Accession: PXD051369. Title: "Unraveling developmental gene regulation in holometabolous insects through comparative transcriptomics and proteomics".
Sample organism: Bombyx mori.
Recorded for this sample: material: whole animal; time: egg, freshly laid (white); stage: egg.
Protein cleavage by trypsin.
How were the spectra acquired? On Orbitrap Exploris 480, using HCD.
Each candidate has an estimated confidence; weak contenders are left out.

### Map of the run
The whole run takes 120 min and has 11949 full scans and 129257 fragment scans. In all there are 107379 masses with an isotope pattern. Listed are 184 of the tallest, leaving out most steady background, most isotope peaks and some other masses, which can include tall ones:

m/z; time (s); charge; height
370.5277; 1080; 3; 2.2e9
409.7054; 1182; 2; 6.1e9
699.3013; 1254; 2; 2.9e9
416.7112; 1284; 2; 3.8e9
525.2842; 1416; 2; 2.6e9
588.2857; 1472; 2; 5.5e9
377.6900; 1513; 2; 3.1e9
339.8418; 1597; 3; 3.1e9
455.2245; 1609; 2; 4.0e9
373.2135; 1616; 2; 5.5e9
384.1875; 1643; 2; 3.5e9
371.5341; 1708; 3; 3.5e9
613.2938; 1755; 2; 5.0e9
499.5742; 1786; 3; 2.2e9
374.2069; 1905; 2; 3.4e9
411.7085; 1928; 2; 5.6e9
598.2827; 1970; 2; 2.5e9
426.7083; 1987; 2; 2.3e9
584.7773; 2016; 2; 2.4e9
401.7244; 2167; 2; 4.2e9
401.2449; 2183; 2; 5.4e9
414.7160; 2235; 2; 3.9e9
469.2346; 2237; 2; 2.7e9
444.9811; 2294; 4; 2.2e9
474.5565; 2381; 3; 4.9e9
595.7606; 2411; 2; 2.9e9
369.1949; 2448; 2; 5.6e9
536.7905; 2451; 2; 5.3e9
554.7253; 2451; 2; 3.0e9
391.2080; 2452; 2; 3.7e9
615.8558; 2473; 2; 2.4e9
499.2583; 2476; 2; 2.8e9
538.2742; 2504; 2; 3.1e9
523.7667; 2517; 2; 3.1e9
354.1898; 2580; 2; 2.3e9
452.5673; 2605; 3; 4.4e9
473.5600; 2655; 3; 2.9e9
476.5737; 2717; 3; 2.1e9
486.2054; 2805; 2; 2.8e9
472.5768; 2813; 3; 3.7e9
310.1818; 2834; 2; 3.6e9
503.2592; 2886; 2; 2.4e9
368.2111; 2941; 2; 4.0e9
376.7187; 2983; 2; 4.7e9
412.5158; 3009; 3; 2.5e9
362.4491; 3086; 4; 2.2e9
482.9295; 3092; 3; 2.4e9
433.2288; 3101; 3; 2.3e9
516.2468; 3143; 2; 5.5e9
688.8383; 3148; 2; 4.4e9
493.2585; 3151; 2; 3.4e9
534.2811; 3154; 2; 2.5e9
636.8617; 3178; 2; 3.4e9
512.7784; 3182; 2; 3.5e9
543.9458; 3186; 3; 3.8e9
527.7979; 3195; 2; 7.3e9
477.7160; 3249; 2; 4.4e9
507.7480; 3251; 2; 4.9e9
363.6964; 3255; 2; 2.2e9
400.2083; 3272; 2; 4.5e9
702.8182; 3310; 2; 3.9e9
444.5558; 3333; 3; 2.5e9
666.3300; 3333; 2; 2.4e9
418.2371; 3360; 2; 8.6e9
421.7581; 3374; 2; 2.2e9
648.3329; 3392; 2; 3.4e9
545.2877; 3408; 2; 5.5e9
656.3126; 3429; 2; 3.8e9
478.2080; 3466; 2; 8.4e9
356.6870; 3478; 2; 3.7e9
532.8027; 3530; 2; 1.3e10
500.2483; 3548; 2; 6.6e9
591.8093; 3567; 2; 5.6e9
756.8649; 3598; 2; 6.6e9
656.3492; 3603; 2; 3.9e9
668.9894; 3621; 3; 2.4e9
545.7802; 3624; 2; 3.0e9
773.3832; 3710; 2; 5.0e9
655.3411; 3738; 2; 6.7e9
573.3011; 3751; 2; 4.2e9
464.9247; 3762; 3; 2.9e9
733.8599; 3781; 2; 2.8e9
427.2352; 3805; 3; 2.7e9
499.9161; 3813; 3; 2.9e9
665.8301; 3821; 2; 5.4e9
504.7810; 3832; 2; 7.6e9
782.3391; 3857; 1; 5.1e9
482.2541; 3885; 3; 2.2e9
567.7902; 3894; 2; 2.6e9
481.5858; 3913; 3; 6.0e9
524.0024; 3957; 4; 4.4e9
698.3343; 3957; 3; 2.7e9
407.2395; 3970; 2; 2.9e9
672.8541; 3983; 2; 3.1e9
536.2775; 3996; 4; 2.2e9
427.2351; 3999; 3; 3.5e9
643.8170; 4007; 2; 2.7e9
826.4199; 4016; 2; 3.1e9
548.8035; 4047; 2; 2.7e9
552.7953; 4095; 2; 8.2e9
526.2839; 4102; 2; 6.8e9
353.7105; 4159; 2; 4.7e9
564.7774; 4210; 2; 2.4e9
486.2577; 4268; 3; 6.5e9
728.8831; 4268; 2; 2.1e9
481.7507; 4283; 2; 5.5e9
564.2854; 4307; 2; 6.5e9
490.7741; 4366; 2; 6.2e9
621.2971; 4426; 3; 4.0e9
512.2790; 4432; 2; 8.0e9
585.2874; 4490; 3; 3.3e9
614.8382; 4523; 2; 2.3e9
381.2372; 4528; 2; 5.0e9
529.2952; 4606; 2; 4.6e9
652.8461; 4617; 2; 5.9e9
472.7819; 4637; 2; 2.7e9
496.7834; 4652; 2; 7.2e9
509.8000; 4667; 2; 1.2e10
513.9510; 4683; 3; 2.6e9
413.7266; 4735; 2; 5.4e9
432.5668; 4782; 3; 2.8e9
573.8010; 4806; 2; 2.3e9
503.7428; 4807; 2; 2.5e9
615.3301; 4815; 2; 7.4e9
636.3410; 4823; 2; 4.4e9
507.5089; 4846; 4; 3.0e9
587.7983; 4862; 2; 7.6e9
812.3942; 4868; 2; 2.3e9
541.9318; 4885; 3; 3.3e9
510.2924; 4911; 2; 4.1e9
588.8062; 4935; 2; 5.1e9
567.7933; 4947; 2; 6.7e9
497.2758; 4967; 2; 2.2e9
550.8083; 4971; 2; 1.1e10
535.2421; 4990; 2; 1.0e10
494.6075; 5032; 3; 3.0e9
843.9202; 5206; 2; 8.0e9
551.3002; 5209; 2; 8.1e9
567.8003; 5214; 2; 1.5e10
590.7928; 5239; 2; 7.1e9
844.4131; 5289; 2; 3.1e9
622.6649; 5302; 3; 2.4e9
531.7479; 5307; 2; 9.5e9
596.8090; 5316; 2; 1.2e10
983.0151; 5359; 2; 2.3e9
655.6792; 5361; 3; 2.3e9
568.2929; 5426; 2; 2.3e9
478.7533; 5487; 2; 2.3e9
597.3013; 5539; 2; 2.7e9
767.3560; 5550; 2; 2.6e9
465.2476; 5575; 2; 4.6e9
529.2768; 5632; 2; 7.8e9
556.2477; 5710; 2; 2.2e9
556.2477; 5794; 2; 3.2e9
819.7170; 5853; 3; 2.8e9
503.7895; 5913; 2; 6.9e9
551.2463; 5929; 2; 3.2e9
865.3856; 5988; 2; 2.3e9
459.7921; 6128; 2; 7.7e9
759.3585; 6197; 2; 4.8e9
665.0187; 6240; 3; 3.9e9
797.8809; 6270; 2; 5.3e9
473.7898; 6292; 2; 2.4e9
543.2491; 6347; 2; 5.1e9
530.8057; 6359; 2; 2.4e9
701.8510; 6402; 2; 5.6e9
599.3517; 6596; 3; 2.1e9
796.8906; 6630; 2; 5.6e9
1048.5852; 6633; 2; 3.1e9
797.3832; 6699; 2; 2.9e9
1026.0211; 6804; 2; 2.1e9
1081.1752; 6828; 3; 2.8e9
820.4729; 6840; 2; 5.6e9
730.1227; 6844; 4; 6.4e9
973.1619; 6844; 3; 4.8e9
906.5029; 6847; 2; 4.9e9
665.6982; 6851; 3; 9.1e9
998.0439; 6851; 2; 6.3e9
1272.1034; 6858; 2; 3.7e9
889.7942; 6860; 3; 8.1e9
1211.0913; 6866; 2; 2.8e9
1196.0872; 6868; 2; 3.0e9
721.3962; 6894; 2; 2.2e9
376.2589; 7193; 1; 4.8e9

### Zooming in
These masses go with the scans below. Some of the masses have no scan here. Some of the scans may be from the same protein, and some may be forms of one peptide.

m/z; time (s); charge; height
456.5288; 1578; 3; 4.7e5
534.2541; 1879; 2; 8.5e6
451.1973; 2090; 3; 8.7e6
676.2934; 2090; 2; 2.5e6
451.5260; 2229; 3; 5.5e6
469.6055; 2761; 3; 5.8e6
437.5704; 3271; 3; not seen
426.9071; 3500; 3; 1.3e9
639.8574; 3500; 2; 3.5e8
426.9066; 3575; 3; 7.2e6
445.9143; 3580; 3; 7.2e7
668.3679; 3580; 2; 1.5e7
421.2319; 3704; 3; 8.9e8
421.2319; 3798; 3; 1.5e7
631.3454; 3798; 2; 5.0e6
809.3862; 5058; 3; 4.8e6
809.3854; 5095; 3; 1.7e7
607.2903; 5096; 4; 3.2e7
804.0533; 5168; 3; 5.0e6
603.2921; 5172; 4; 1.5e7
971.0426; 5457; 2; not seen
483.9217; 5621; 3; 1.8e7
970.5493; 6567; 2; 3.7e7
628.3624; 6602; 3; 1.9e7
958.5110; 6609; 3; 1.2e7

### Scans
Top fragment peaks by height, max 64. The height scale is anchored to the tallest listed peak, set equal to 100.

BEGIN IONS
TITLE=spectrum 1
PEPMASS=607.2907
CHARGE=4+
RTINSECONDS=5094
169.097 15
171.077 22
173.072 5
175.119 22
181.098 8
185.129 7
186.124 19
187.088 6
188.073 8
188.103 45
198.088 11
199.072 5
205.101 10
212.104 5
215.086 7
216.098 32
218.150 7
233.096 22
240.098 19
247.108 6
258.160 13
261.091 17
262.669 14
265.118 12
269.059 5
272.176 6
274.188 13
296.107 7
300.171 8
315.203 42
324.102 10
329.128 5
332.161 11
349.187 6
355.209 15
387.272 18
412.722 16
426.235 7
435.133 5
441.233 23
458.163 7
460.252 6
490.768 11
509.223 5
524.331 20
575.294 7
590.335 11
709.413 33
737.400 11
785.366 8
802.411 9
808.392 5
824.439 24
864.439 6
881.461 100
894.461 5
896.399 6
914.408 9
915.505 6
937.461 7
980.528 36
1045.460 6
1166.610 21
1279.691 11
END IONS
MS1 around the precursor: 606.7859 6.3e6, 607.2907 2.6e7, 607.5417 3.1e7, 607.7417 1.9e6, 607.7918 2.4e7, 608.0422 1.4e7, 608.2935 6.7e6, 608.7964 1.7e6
Peptide candidates: unknown

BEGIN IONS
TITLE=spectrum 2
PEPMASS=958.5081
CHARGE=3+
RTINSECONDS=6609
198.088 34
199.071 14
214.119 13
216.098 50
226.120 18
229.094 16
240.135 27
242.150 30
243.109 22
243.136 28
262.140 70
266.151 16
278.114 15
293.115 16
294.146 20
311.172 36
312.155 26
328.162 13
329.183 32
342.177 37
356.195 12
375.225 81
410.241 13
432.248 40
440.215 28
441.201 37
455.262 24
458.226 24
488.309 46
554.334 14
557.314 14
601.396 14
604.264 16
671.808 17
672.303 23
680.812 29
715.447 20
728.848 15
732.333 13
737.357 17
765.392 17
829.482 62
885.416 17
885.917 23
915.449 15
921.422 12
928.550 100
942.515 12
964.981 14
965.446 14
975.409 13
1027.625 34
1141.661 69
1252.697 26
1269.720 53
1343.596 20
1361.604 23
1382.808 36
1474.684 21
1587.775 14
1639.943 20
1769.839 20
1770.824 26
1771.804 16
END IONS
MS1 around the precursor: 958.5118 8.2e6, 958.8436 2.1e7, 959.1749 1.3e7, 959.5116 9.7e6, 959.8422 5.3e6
Peptide candidates: {"QSLEYENQGK(cam)GSIIQNVVNNLIIDK": "70%", "none of these": "30%"}
Peak labels: y2 at 262.14 | y3 at 375.23 | y4 at 488.31 | y5 at 601.40 | y7 at 829.48 | y8 at 928.55 | y9 at 1027.63 | y10 at 1141.66 | y11 at 1269.72 | y12 at 1382.81 | y15 at 1639.94 | b2 at 216.10 | b3 at 329.18 | b4 at 458.23 | y11-17 at 1252.70 | b2-18 at 198.09 | b2-17 at 199.07 | b3-18 at 311.17 | b3-17 at 312.16 | b4-18 at 440.22 | b4-17 at 441.20 | b5-17 at 604.26 | b8-17 at 975.41 | b12-17 at 1361.60 | b12-18(2+) at 680.81 | b13-17 at 1474.68 | b13-18(2+) at 737.36 | b14-17 at 1587.78 | b17-17(2+) at 964.98 | int NV at 214.12 | int NN at 229.09 | int IQ at 242.15 | int NQ at 243.11 | int LE at 243.14 | int EY at 293.12 | int VNN at 328.16 | int QNV at 342.18 | int IQN at 356.20 | int IQNV at 455.26

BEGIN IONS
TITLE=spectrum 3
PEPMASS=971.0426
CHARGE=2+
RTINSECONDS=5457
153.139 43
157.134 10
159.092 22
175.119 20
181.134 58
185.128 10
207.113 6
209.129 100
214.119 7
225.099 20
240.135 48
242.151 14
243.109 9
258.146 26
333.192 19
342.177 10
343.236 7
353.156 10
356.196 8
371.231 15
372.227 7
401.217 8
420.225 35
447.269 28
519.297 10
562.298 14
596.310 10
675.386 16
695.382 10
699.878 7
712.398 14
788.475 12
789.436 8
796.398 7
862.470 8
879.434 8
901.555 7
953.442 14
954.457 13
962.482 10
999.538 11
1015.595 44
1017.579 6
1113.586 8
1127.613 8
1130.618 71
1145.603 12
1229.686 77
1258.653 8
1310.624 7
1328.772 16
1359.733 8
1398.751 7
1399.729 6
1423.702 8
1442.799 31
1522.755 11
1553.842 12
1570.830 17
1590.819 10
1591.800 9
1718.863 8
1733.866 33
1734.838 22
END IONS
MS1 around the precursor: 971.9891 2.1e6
Peptide candidates: {"GSIIQNVVNNLIIDK(cm)SR": "70%", "none of these": "30%"}
Peak labels: y1 at 175.12 | y6 at 789.44 | y9 at 1130.62 | y10 at 1229.69 | y11 at 1328.77 | y12 at 1442.80 | b3 at 258.15 | b4 at 371.23 | b7 at 712.40 | y8-17 at 999.54 | y9-17 at 1113.59 | y13-17 at 1553.84 | b3-18 at 240.14 | b6-17 at 596.31 | b7-17 at 695.38 | a4 at 343.24 | int QNV at 342.18 | int IQN at 356.20

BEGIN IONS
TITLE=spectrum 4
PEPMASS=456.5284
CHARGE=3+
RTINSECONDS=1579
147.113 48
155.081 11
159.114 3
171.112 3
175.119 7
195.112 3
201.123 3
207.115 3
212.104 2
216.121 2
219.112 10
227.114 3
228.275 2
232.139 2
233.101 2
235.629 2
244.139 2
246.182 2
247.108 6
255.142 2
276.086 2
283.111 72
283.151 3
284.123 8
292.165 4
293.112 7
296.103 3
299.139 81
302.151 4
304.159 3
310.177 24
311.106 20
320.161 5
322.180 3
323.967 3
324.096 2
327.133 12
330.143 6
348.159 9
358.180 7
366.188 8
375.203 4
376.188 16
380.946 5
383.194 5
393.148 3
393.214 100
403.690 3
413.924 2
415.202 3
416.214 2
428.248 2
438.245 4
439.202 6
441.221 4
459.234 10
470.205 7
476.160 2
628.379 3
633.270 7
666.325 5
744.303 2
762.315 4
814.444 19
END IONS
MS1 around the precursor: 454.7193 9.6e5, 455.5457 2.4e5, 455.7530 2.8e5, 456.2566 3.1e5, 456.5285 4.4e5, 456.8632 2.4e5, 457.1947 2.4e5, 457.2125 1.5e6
Peptide candidates: {"SRNTM(ox)EYC(cam)YK": "99%"}
Peak labels: y1 at 147.11 | y2 at 310.18 | y3 at 470.21 | y4 at 633.27 | y5 at 762.32 | b2 at 244.14 | b3 at 358.18 | b4 at 459.23 | y2-18 at 292.17 | y5-18 at 744.30 | b2-17 at 227.11 | b4-18 at 441.22

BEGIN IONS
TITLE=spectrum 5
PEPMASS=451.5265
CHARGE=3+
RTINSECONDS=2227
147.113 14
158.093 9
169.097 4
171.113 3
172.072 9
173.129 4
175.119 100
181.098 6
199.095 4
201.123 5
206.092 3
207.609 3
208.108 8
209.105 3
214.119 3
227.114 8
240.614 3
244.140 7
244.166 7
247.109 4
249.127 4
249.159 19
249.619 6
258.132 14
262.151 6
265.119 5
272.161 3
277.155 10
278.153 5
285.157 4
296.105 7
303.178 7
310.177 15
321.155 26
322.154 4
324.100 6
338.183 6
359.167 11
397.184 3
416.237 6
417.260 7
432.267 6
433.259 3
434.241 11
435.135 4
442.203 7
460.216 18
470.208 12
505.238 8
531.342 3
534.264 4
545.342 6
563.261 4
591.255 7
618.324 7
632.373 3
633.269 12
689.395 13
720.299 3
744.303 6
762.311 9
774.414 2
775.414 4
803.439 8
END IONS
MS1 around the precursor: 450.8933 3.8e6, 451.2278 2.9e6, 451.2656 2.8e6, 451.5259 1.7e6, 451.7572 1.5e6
Against scan 4, this peptide measures about 15.01 Da lighter. Recurring here: scan 4's b2, y1, y2, y3, y4 and y5.
Peptide candidates: {"SRN(deam)TMEYC(cam)YK": "99%"}
Peak labels: y1 at 147.11 | y2 at 310.18 | y3 at 470.21 | y4 at 633.27 | y5 at 762.31 | b2 at 244.14 | b3 at 359.17 | b4 at 460.22 | b5 at 591.26 | b6 at 720.30 | y5-18 at 744.30 | b2-17 at 227.11 | b4-18 at 442.20 | a5 at 563.26

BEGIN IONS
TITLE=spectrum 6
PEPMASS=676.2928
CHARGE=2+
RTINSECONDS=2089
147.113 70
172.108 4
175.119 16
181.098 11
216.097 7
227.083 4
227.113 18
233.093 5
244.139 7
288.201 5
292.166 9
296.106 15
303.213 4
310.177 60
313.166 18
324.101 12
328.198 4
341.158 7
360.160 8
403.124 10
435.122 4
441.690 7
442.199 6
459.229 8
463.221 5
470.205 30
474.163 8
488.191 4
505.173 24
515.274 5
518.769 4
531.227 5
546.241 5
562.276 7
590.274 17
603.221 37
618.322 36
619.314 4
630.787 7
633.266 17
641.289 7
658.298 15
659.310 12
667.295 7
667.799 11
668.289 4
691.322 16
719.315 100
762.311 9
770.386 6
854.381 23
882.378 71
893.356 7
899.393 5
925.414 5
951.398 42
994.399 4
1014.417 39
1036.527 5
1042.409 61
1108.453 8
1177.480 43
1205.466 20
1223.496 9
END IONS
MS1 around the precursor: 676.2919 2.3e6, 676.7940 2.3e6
Relative to scan 5, this peptide measures about 0.99 Da lighter. The peaks in common include scan 5's b2, y1, y2, y3, y4 and y5. Shifted by that mass: that scan's b4 to 459.23, b5 to 590.27, b6 to 719.32.
Peptide candidates: {"SRNTMEYC(cam)YK": "99%"}
Peak labels: y1 at 147.11 | y2 at 310.18 | y3 at 470.21 | y4 at 633.27 | y5 at 762.31 | y6 at 893.36 | y7 at 994.40 | y8 at 1108.45 | b2 at 244.14 | b4 at 459.23 | b5 at 590.27 | b6 at 719.32 | b6(2+) at 360.16 | b7 at 882.38 | b7(2+) at 441.69 | b8 at 1042.41 | b9 at 1205.47 | y2-18 at 292.17 | b2-17 at 227.11 | b3-17 at 341.16 | b4-17 at 442.20 | a5 at 562.28 | a6 at 691.32 | a7 at 854.38 | a8 at 1014.42 | a9 at 1177.48 | prec-18(2+) at 667.30 | int NT at 216.10 | int TM at 233.09 | int YC(cam)-28 at 296.11 | int YC(cam) at 324.10

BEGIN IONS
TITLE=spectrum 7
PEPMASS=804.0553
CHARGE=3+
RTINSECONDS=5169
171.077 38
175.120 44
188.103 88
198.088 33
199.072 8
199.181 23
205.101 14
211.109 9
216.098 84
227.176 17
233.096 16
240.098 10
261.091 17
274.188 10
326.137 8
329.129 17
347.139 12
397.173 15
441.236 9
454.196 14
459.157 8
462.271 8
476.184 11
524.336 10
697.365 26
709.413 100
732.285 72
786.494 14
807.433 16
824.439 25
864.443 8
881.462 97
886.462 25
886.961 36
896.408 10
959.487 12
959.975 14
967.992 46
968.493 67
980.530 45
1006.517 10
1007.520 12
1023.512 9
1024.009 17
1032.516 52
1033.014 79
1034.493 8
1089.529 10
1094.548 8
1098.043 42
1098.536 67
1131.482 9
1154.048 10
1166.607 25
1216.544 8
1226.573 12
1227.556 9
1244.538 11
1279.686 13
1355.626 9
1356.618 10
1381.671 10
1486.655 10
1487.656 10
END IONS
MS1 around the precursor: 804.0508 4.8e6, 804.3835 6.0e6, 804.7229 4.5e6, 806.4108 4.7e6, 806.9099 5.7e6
Peptide candidates: {"NTMEYC(cam)YK(ac)LWVGNGQHIVR": "30%", "none of these": "70%"}
Peak labels: y1 at 175.12 | y2 at 274.19 | y4 at 524.34 | y6 at 709.41 | y14(2+) at 886.46 | y15(2+) at 967.99 | y16(2+) at 1032.52 | y17(2+) at 1098.04 | b2 at 216.10 | b3 at 347.14 | b4 at 476.18 | y15-17(2+) at 959.49 | y16-18(2+) at 1023.51 | y16-17(2+) at 1024.01 | y17-17(2+) at 1089.53 | b2-18 at 198.09 | b2-17 at 199.07 | b3-18 at 329.13 | b4-17 at 459.16 | a2 at 188.10 | y14(2+) 13C at 886.96 | y15(2+) 13C at 968.49 | y16(2+) 13C at 1033.01 | y17(2+) 13C at 1098.54

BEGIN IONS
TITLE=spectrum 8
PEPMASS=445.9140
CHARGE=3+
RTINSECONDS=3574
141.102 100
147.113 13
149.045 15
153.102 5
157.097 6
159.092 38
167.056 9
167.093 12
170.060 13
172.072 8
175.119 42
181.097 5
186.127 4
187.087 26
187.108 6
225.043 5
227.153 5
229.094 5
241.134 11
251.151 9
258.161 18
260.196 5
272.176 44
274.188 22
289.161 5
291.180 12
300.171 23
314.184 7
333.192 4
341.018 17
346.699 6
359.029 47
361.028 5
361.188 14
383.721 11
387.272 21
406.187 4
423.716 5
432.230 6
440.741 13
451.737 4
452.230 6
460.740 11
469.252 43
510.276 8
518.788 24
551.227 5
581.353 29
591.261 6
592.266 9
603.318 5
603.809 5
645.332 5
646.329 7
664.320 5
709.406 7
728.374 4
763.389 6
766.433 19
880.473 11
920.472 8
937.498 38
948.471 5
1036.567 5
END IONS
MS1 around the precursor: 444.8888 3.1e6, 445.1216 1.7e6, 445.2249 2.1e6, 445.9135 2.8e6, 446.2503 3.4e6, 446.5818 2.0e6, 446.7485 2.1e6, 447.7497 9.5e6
Peptide candidates: {"LWVGNGQH(cam)IVR": "90%"}
Peak labels: y1 at 175.12 | y2 at 274.19 | y3 at 387.27 | y4 at 581.35 | y4(2+) at 291.18 | y5 at 709.41 | y6 at 766.43 | y6(2+) at 383.72 | y7 at 880.47 | y7(2+) at 440.74 | y8 at 937.50 | y8(2+) at 469.25 | y9 at 1036.57 | y9(2+) at 518.79 | b2 at 300.17 | y5-17(2+) at 346.70 | y7-17(2+) at 432.23 | y8-17 at 920.47 | y8-17(2+) at 460.74 | y9-17(2+) at 510.28 | y10-17(2+) at 603.32 | a2 at 272.18 | int VG at 157.10 | int GN at 172.07 | int GNG at 229.09 | immonium W at 159.09

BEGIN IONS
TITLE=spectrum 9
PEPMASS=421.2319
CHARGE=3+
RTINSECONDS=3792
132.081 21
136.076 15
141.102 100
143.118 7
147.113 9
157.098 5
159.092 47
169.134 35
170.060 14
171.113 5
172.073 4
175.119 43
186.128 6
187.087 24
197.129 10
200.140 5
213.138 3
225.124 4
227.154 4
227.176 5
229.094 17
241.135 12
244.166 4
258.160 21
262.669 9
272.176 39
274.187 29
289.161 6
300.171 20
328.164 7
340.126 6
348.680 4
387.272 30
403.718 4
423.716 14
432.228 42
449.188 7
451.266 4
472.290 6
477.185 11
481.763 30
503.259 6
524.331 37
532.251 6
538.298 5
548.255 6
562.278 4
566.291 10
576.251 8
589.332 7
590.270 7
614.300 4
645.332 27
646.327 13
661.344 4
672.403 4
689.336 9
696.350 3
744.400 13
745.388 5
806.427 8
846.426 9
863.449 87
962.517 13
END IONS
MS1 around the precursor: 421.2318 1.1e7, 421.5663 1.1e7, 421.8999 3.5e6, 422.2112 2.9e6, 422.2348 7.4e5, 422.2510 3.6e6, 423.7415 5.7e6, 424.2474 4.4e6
Against scan 8, this peptide measures about 74.05 Da lighter. The peaks in common include scan 8's b2, y1, y2 and y3. Moved by the same mass, divided by the ion's charge: scan 8's y7 to 806.43, y7(2+) to 403.72, y8 to 863.45, y8(2+) to 432.23, y9 to 962.52.
Peptide candidates: {"LWVGN(-nh3)GQHIVR": "50%", "LWVGNGQ(-nh3)HIVR": "25%", "none of these": "25%"}
Same sequence; the site is what is uncertain.
Peak labels (top candidate): y1 at 175.12 | y2 at 274.19 | y3 at 387.27 | y4 at 524.33 | y4(2+) at 262.67 | y7 at 806.43 | y7(2+) at 403.72 | y8 at 863.45 | y8(2+) at 432.23 | y9 at 962.52 | y9(2+) at 481.76 | b2 at 300.17 | y8-17 at 846.43 | y8-17(2+) at 423.72 | y10-17(2+) at 566.29 | a2 at 272.18 | int VG at 157.10 | int GN(-nh3)GQ at 340.13 | immonium W at 159.09

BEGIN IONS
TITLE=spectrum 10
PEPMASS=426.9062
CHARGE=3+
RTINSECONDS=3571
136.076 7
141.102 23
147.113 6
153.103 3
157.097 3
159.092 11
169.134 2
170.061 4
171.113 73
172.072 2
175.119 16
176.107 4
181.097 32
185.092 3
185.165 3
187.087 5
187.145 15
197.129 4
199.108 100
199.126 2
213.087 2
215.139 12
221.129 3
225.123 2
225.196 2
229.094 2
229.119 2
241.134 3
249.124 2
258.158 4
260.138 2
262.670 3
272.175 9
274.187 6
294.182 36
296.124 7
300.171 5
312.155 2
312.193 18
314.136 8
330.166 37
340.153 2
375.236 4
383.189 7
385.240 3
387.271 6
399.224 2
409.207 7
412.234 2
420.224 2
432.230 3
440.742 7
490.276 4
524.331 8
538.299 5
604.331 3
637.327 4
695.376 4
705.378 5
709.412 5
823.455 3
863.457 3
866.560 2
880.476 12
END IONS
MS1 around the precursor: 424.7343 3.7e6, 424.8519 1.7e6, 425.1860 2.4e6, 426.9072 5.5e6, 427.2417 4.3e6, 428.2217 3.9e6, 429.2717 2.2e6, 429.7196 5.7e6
Against scan 8, this peptide measures about 57.02 Da lighter. Shared peaks include scan 8's b2, y1, y2 and y3. Moved by the same mass, divided by the ion's charge: that scan's y4 to 524.33, y4(2+) to 262.67, y6 to 709.41, y7 to 823.46, y7(2+) to 412.23.
Peptide candidates: {"LWVGNGQHIVR": "99%"}
Peak labels: y1 at 175.12 | y2 at 274.19 | y3 at 387.27 | y4 at 524.33 | y4(2+) at 262.67 | y6 at 709.41 | y7 at 823.46 | y7(2+) at 412.23 | y8 at 880.48 | y8(2+) at 440.74 | y9(2+) at 490.28 | b2 at 300.17 | y8-17 at 863.46 | y8-17(2+) at 432.23 | a2 at 272.18 | immonium W at 159.09

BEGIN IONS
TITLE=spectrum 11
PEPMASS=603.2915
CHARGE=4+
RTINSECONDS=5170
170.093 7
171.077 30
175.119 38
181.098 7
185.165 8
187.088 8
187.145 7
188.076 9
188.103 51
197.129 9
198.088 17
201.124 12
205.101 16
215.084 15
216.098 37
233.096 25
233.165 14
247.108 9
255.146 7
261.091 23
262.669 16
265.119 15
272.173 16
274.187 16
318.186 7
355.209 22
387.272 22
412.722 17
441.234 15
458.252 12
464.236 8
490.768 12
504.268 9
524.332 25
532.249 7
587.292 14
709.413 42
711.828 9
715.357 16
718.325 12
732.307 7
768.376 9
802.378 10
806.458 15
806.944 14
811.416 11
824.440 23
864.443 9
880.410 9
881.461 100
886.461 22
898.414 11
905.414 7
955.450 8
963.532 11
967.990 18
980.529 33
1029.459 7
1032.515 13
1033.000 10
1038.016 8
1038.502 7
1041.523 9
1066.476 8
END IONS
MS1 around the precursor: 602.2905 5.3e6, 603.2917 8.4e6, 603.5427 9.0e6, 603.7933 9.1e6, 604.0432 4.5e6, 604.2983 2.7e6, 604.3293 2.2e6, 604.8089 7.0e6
Compared with scan 8, this peptide measures about 1074.42 Da heavier. Recurring here: scan 8's y1, y2 and y3.
Peptide candidates: {"NTMEYC(cam)YK(ac)LWVGNGQHIVR": "65%", "none of these": "35%"}
Peak labels: y1 at 175.12 | y2 at 274.19 | y3 at 387.27 | y4 at 524.33 | y4(2+) at 262.67 | y6 at 709.41 | y6(2+) at 355.21 | y14(2+) at 886.46 | y15(2+) at 967.99 | y16(2+) at 1032.52 | b2 at 216.10 | y5-17(2+) at 318.19 | b2-18 at 198.09 | a2 at 188.10

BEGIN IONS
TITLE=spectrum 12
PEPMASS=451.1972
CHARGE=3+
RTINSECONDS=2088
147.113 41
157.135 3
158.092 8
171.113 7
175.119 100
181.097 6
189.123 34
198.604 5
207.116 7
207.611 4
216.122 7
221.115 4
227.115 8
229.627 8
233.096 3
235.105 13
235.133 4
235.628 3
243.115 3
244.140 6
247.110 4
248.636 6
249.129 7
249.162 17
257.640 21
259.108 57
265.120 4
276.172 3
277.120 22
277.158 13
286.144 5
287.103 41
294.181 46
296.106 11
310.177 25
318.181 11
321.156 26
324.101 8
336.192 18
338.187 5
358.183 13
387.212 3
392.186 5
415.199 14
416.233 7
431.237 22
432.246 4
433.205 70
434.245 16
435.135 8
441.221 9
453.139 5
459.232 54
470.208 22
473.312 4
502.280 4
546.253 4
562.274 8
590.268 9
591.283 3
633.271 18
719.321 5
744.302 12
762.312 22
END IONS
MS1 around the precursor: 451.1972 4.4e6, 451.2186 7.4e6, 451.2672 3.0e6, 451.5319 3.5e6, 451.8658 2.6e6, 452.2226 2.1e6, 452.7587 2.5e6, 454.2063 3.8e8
The same neutral mass as scan 6, at another charge and at about the same time. Recurring here: that scan's b4, b5, b6, y1, y2, y3, y4 and y5.
Peptide candidates: {"SRNTMEYC(cam)YK": "99%"}
Peak labels: y1 at 147.11 | y2 at 310.18 | y3 at 470.21 | y4 at 633.27 | y5 at 762.31 | b2 at 244.14 | b3 at 358.18 | b4 at 459.23 | b5 at 590.27 | b6 at 719.32 | y5-18 at 744.30 | b2-17 at 227.12 | b4-18 at 441.22 | b4-18(2+) at 221.12 | a4 at 431.24 | a5 at 562.27

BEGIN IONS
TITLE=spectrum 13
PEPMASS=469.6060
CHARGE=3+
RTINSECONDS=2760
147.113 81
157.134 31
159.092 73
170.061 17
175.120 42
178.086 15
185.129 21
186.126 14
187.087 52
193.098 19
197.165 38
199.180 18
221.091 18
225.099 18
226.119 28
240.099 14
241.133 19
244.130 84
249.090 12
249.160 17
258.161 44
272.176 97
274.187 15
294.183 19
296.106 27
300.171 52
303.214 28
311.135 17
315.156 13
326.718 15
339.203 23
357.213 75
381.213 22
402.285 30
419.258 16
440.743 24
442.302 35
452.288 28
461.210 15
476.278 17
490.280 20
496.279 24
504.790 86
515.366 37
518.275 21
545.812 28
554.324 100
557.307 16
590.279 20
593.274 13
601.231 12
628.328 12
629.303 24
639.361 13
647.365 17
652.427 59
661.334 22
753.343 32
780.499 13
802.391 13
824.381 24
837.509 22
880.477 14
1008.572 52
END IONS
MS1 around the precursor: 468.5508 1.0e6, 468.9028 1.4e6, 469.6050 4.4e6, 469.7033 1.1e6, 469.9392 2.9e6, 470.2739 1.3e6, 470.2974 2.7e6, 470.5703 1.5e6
Against scan 8, the neutral mass is about 71.08 Da heavier. Shared peaks include scan 8's b2. Moved by the same mass, divided by the ion's charge: that scan's y4 to 652.43 (y5 here), y4(2+) to 326.72 (y5(2+) here), y6 to 837.51 (y7 here), y6(2+) to 419.26 (y7(2+) here), y7(2+) to 476.28 (y8(2+) here).
Peptide candidates: {"LWVGNGQHIVRK": "99%"}
Peak labels: y1 at 147.11 | y2 at 303.21 | y3 at 402.29 | y4 at 515.37 | y5 at 652.43 | y5(2+) at 326.72 | y7 at 837.51 | y7(2+) at 419.26 | y8(2+) at 476.28 | y9 at 1008.57 | y9(2+) at 504.79 | y10(2+) at 554.32 | y11(2+) at 647.37 | b2 at 300.17 | y9-17(2+) at 496.28 | y10-17(2+) at 545.81 | a2 at 272.18 | immonium W at 159.09

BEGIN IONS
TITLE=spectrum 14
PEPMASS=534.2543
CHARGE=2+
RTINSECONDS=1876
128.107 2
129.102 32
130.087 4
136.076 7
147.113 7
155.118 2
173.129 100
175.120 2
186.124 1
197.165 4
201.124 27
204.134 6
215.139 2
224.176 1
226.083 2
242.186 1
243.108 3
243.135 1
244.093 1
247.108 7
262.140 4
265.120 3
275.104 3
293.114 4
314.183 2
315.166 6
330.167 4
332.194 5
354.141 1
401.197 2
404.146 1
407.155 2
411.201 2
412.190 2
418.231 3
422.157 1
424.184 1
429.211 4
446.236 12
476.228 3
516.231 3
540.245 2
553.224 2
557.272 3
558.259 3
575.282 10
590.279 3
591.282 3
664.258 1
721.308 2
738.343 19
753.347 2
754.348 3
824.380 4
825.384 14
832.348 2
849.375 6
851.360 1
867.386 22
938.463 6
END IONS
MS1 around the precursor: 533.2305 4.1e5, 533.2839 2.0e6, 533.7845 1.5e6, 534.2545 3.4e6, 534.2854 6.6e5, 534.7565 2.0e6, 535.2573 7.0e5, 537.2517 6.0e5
Peptide candidates: {"SLEYENQGK": "99%"}
Peak labels: y1 at 147.11 | y2 at 204.13 | y3 at 332.19 | y4 at 446.24 | y5 at 575.28 | y6 at 738.34 | y7 at 867.39 | b2 at 201.12 | b3 at 330.17 | y1-18 at 129.10 | y1-17 at 130.09 | y2-18 at 186.12 | y3-18 at 314.18 | y3-17 at 315.17 | y4-17 at 429.21 | y5-18 at 557.27 | y5-17 at 558.26 | y7-18 at 849.38 | a2 at 173.13 | int LE-28 at 215.14 | int EN-18 at 226.08 | int NQ at 243.11 | int LE at 243.14 | int EN at 244.09 | int EY-28 at 265.12 | int EY-18 at 275.10 | int EY at 293.11 | int EYE-18 at 404.15 | int YEN at 407.16 | int EYE at 422.16 | immonium Y at 136.08

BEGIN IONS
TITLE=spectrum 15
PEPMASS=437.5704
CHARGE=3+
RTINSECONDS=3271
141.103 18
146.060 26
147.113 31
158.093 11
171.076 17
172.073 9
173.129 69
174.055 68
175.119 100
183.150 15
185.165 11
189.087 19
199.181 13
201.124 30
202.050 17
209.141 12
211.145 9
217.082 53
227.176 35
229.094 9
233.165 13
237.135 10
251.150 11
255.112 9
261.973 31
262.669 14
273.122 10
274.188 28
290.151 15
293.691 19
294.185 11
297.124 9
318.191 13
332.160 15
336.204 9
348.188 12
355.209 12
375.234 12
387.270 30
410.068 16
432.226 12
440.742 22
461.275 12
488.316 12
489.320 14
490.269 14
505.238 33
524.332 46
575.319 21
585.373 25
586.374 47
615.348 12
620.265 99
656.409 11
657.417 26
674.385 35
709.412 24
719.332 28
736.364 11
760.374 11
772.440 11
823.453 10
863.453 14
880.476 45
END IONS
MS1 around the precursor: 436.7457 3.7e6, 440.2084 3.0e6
Compared with scan 8, this peptide measures about 25.03 Da lighter. Recurring here: scan 8's y1, y2 and y3.
Peptide candidates: {"LW(diox)VGNGQHIVR": "90%"}
Peak labels: y1 at 175.12 | y2 at 274.19 | y3 at 387.27 | y4 at 524.33 | y4(2+) at 262.67 | y6 at 709.41 | y6(2+) at 355.21 | y7 at 823.45 | y8 at 880.48 | y8(2+) at 440.74 | b2 at 332.16 | y1-17 at 158.09 | y8-17 at 863.45 | y8-17(2+) at 432.23 | int GNG at 229.09

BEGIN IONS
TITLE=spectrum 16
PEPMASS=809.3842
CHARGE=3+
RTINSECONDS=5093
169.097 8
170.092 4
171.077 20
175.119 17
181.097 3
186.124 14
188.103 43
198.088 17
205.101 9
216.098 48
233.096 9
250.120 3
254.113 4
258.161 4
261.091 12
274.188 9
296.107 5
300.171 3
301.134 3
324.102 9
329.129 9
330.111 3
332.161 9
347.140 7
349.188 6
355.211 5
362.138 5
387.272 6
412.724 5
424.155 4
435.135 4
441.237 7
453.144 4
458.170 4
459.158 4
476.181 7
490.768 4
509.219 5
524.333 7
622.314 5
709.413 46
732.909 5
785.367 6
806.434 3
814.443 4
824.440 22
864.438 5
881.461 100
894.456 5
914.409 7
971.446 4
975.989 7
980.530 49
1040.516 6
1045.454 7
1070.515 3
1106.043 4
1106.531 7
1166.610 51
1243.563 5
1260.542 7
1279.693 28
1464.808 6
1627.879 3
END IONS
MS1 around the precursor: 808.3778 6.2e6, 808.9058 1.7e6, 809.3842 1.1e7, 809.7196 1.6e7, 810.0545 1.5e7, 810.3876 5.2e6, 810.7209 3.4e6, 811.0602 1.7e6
Peptide candidates: no reliable match

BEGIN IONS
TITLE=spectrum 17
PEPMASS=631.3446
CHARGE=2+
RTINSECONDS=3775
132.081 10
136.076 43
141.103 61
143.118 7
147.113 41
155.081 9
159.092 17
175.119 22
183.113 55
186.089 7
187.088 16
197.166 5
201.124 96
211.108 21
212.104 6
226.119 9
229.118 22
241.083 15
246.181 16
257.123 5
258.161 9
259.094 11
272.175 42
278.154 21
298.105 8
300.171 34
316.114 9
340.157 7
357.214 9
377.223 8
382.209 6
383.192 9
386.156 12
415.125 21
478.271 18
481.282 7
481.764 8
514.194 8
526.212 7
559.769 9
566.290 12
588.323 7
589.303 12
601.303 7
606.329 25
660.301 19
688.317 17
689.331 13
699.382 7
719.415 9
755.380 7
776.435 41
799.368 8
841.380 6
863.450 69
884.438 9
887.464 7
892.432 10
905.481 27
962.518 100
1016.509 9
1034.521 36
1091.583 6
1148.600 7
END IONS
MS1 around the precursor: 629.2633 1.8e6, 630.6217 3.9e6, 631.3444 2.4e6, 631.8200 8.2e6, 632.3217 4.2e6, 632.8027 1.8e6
Peptide candidates: unidentified

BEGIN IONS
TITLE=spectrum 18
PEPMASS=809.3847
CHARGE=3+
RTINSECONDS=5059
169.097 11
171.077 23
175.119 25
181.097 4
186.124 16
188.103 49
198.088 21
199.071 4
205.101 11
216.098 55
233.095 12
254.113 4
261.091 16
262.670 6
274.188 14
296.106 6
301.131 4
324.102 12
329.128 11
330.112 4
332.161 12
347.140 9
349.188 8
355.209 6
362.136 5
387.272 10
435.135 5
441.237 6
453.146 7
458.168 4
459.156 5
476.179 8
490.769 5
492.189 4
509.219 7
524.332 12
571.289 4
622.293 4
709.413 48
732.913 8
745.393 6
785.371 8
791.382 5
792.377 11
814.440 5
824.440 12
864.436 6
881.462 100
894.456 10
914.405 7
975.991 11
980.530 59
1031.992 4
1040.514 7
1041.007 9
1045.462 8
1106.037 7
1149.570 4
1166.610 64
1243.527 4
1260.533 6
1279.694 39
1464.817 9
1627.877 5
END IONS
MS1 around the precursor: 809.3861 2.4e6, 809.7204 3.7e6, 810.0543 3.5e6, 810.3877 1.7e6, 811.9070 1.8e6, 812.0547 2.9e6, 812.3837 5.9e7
Peptide candidates: not identified

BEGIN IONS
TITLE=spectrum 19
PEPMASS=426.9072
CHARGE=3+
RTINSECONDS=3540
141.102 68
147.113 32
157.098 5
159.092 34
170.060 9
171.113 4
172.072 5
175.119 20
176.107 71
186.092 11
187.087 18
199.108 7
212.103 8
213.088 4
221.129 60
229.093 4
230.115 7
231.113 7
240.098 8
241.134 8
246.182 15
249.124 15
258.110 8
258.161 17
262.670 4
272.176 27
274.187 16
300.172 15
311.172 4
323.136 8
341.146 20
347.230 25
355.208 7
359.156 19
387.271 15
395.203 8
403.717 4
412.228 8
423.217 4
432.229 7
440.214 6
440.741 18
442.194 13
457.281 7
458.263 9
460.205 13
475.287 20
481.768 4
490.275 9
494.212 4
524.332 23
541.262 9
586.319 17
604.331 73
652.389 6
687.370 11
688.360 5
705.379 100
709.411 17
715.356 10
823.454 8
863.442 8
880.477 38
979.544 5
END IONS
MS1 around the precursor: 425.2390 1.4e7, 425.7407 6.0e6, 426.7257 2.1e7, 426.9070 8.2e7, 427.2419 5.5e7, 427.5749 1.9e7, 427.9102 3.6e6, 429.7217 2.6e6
The same precursor as scan 10. Recurring here: that scan's y4, y4(2+), y6, y7, y7(2+), y8, y8(2+) and y9(2+).
Peptide candidates: {"LWVGNGQHIVR": "99%"}
Peak labels: y1 at 175.12 | y2 at 274.19 | y3 at 387.27 | y4 at 524.33 | y4(2+) at 262.67 | y5 at 652.39 | y6 at 709.41 | y6(2+) at 355.21 | y7 at 823.45 | y7(2+) at 412.23 | y8 at 880.48 | y8(2+) at 440.74 | y9 at 979.54 | y9(2+) at 490.28 | b2 at 300.17 | y7-17(2+) at 403.72 | y8-17 at 863.44 | y8-17(2+) at 432.23 | a2 at 272.18 | int GNG at 229.09 | immonium W at 159.09

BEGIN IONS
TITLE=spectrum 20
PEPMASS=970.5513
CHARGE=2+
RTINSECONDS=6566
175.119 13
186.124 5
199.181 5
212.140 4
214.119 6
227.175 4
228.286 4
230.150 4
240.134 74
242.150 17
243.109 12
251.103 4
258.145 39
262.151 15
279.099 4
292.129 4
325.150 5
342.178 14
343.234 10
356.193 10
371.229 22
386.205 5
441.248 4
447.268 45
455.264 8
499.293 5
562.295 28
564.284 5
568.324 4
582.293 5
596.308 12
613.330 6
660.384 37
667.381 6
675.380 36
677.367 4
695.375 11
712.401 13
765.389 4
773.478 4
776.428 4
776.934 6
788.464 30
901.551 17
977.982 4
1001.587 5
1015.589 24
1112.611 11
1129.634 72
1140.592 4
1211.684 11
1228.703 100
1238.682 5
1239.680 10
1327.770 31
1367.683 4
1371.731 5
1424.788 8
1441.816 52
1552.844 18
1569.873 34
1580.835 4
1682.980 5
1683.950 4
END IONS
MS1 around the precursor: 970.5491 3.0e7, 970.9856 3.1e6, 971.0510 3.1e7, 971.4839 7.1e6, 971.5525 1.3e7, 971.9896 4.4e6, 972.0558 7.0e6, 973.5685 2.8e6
Peptide candidates: {"GSIIQNVVNNLIIDK(cam)SR": "90%"}
Peak labels: y1 at 175.12 | y2 at 262.15 | y3 at 447.27 | y4 at 562.30 | y5 at 675.38 | y6 at 788.46 | y7 at 901.55 | y8 at 1015.59 | y9 at 1129.63 | y10 at 1228.70 | y11 at 1327.77 | y12 at 1441.82 | y13 at 1569.87 | b3 at 258.15 | b4 at 371.23 | b5 at 499.29 | b6 at 613.33 | b7 at 712.40 | y9-17 at 1112.61 | y10-17 at 1211.68 | y12-17 at 1424.79 | y13-17 at 1552.84 | y13-18(2+) at 776.43 | y13-17(2+) at 776.93 | b3-18 at 240.13 | b6-17 at 596.31 | b7-17 at 695.38 | a3 at 230.15 | a4 at 343.23 | int NV-28 at 186.12 | int II-28 at 199.18 | int NV at 214.12 | int II at 227.18 | int IQ at 242.15 | int QN at 243.11 | int QNV at 342.18 | int IQN at 356.19 | int QNVV at 441.25 | int IQNV at 455.26

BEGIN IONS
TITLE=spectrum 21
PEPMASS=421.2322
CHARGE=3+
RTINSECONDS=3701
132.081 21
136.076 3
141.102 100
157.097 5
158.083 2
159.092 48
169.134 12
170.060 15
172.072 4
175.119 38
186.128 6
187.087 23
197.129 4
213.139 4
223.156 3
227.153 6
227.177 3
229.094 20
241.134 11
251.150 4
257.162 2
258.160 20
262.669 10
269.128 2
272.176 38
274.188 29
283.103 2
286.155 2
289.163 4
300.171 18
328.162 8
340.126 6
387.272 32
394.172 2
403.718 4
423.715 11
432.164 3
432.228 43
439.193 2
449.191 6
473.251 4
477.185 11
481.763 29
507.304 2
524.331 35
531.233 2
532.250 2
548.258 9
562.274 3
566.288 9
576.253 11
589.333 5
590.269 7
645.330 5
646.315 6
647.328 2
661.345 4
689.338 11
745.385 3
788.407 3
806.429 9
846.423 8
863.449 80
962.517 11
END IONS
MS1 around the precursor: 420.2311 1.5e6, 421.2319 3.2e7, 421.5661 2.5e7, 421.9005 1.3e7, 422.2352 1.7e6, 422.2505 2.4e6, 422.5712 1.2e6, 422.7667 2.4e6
Relative to scan 10, the neutral mass is about 17.02 Da lighter. Recurring here: scan 10's b2, y1, y2, y3, y4 and y4(2+). Shifted by that mass, divided by the ion's charge: that scan's y7 to 806.43, y7(2+) to 403.72, y8 to 863.45, y8(2+) to 432.23, y9(2+) to 481.76.
Peptide candidates: {"LWVGN(-nh3)GQHIVR": "50%", "LWVGNGQ(-nh3)HIVR": "25%", "none of these": "25%"}
Same sequence; the site is what is uncertain.
Peak labels (top candidate): y1 at 175.12 | y2 at 274.19 | y3 at 387.27 | y4 at 524.33 | y4(2+) at 262.67 | y7 at 806.43 | y7(2+) at 403.72 | y8 at 863.45 | y8(2+) at 432.23 | y9 at 962.52 | y9(2+) at 481.76 | b2 at 300.17 | y2-17 at 257.16 | y4-17 at 507.30 | y8-17 at 846.42 | y8-17(2+) at 423.72 | y9-17(2+) at 473.25 | y10-17(2+) at 566.29 | a2 at 272.18 | int VG at 157.10 | int HI-28 at 223.16 | int HI at 251.15 | int WV-28 at 258.16 | int N(-nh3)GQ at 283.10 | int WV at 286.16 | int GN(-nh3)GQ at 340.13 | immonium W at 159.09

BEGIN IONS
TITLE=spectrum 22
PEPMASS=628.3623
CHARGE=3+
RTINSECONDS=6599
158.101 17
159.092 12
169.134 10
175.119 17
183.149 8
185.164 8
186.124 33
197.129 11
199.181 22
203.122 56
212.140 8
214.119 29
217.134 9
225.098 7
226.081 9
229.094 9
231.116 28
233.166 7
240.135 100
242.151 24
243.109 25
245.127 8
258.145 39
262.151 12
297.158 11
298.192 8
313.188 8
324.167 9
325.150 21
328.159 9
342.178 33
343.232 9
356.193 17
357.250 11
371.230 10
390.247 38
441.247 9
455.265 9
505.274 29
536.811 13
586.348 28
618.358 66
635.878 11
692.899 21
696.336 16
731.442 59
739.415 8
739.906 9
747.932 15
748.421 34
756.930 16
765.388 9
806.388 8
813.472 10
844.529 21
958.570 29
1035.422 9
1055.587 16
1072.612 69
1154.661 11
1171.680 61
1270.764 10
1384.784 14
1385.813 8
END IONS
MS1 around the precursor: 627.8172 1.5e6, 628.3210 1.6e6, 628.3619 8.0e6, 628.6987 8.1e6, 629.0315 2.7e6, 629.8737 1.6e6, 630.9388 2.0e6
Relative to scan 20, the neutral mass is about 57.02 Da lighter. Recurring here: scan 20's b3, b4, y1 and y2. Shifted by that mass: scan 20's y3 to 390.25, y4 to 505.27, y5 to 618.36, y6 to 731.44, y7 to 844.53.
Peptide candidates: {"GSIIQNVVNNLIIDKSR": "99%"}
Peak labels: y1 at 175.12 | y2 at 262.15 | y3 at 390.25 | y4 at 505.27 | y5 at 618.36 | y6 at 731.44 | y7 at 844.53 | y8 at 958.57 | y9 at 1072.61 | y9(2+) at 536.81 | y10 at 1171.68 | y10(2+) at 586.35 | y11(2+) at 635.88 | y12 at 1384.78 | y12(2+) at 692.90 | y13(2+) at 756.93 | y14(2+) at 813.47 | b3 at 258.15 | b4 at 371.23 | y2-17 at 245.13 | y9-17 at 1055.59 | y10-17 at 1154.66 | y13-17(2+) at 748.42 | b3-18 at 240.14 | a4 at 343.23 | int NV-28 at 186.12 | int NV at 214.12 | int NN at 229.09 | int IQ at 242.15 | int QN at 243.11 | int NVV at 313.19 | int QNV at 342.18 | int IQN at 356.19 | int QNVV at 441.25 | int IQNV at 455.27

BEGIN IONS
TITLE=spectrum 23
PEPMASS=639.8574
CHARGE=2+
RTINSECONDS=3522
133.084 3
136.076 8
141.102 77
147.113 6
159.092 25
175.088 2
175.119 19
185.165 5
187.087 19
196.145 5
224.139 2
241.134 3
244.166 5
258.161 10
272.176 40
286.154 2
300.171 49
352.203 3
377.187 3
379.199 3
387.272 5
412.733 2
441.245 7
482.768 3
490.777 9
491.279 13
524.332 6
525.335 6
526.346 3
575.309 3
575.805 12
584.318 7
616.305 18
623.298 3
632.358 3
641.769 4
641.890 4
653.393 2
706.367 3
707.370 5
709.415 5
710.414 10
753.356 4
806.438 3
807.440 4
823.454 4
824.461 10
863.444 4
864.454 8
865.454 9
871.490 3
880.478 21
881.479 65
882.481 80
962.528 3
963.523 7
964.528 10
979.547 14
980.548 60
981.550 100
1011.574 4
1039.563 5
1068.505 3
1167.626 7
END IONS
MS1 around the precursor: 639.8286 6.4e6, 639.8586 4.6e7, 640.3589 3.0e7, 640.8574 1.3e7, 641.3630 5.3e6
Same neutral mass as scan 19, in a different charge state and at about the same time. Recurring here: scan 19's b2, y1, y3, y4, y6, y7, y8 and y9.
Peptide candidates: {"LWVGNGQHIVR": "99%"}
Peak labels: y1 at 175.12 | y3 at 387.27 | y4 at 524.33 | y6 at 709.42 | y7 at 823.45 | y8 at 880.48 | y9 at 979.55 | b2 at 300.17 | y8-17 at 863.44 | a2 at 272.18 | immonium W at 159.09

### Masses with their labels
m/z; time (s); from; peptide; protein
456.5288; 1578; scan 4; SRNTM(ox)EYC(cam)YK; LP4 (or a close relative)
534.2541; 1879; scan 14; SLEYENQGK; LP4 (or a close relative)
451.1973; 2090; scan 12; SRNTMEYC(cam)YK; LP4 (or a close relative)
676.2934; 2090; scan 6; SRNTMEYC(cam)YK; LP4 (or a close relative)
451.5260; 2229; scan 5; SRN(deam)TMEYC(cam)YK; LP4 (or a close relative)
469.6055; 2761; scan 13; LWVGNGQHIVRK; LP4 (or a close relative)
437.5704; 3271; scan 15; LW(diox)VGNGQHIVR; LP4 (or a close relative)
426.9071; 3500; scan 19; LWVGNGQHIVR; LP4 (or a close relative)
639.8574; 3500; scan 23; LWVGNGQHIVR; LP4 (or a close relative)
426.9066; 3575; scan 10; LWVGNGQHIVR; LP4 (or a close relative)
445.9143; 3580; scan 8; LWVGNGQH(cam)IVR; LP4 (or a close relative)
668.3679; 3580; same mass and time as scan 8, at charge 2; LWVGNGQH(cam)IVR; LP4 (or a close relative)
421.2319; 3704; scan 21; LWVGN(-nh3)GQHIVR (uncertain); LP4 (or a close relative), if the peptide is right
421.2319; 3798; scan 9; LWVGN(-nh3)GQHIVR (uncertain); LP4 (or a close relative), if the peptide is right
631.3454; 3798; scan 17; unlabelled; -
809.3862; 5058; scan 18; unlabelled; -
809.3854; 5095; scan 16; unlabelled; -
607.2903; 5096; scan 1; unlabelled; -
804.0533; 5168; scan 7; NTMEYC(cam)YK(ac)LWVGNGQHIVR (only a guess); LP4 (or a close relative), if the peptide is right
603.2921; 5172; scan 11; NTMEYC(cam)YK(ac)LWVGNGQHIVR (uncertain); LP4 (or a close relative), if the peptide is right
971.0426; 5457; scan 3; GSIIQNVVNNLIIDK(cm)SR (uncertain); LP4, if the peptide is right
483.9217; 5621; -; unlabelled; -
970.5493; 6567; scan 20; GSIIQNVVNNLIIDK(cam)SR; LP4
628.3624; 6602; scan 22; GSIIQNVVNNLIIDKSR; LP4
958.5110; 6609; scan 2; QSLEYENQGK(cam)GSIIQNVVNNLIIDK (uncertain); LP4, if the peptide is right

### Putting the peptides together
- Scans 4, 5, 6, 8, 10, 12, 13, 14, 15, 19, 20, 22 and 23: 5 peptides of Low molecular mass lipoprotein 4 (LP4, Q00801). These scans cover residues 53-98 of its 263 residues. 4 of the peptides could also come from a close relative. Scans 2, 3, 7, 9, 11 and 21 may belong here too.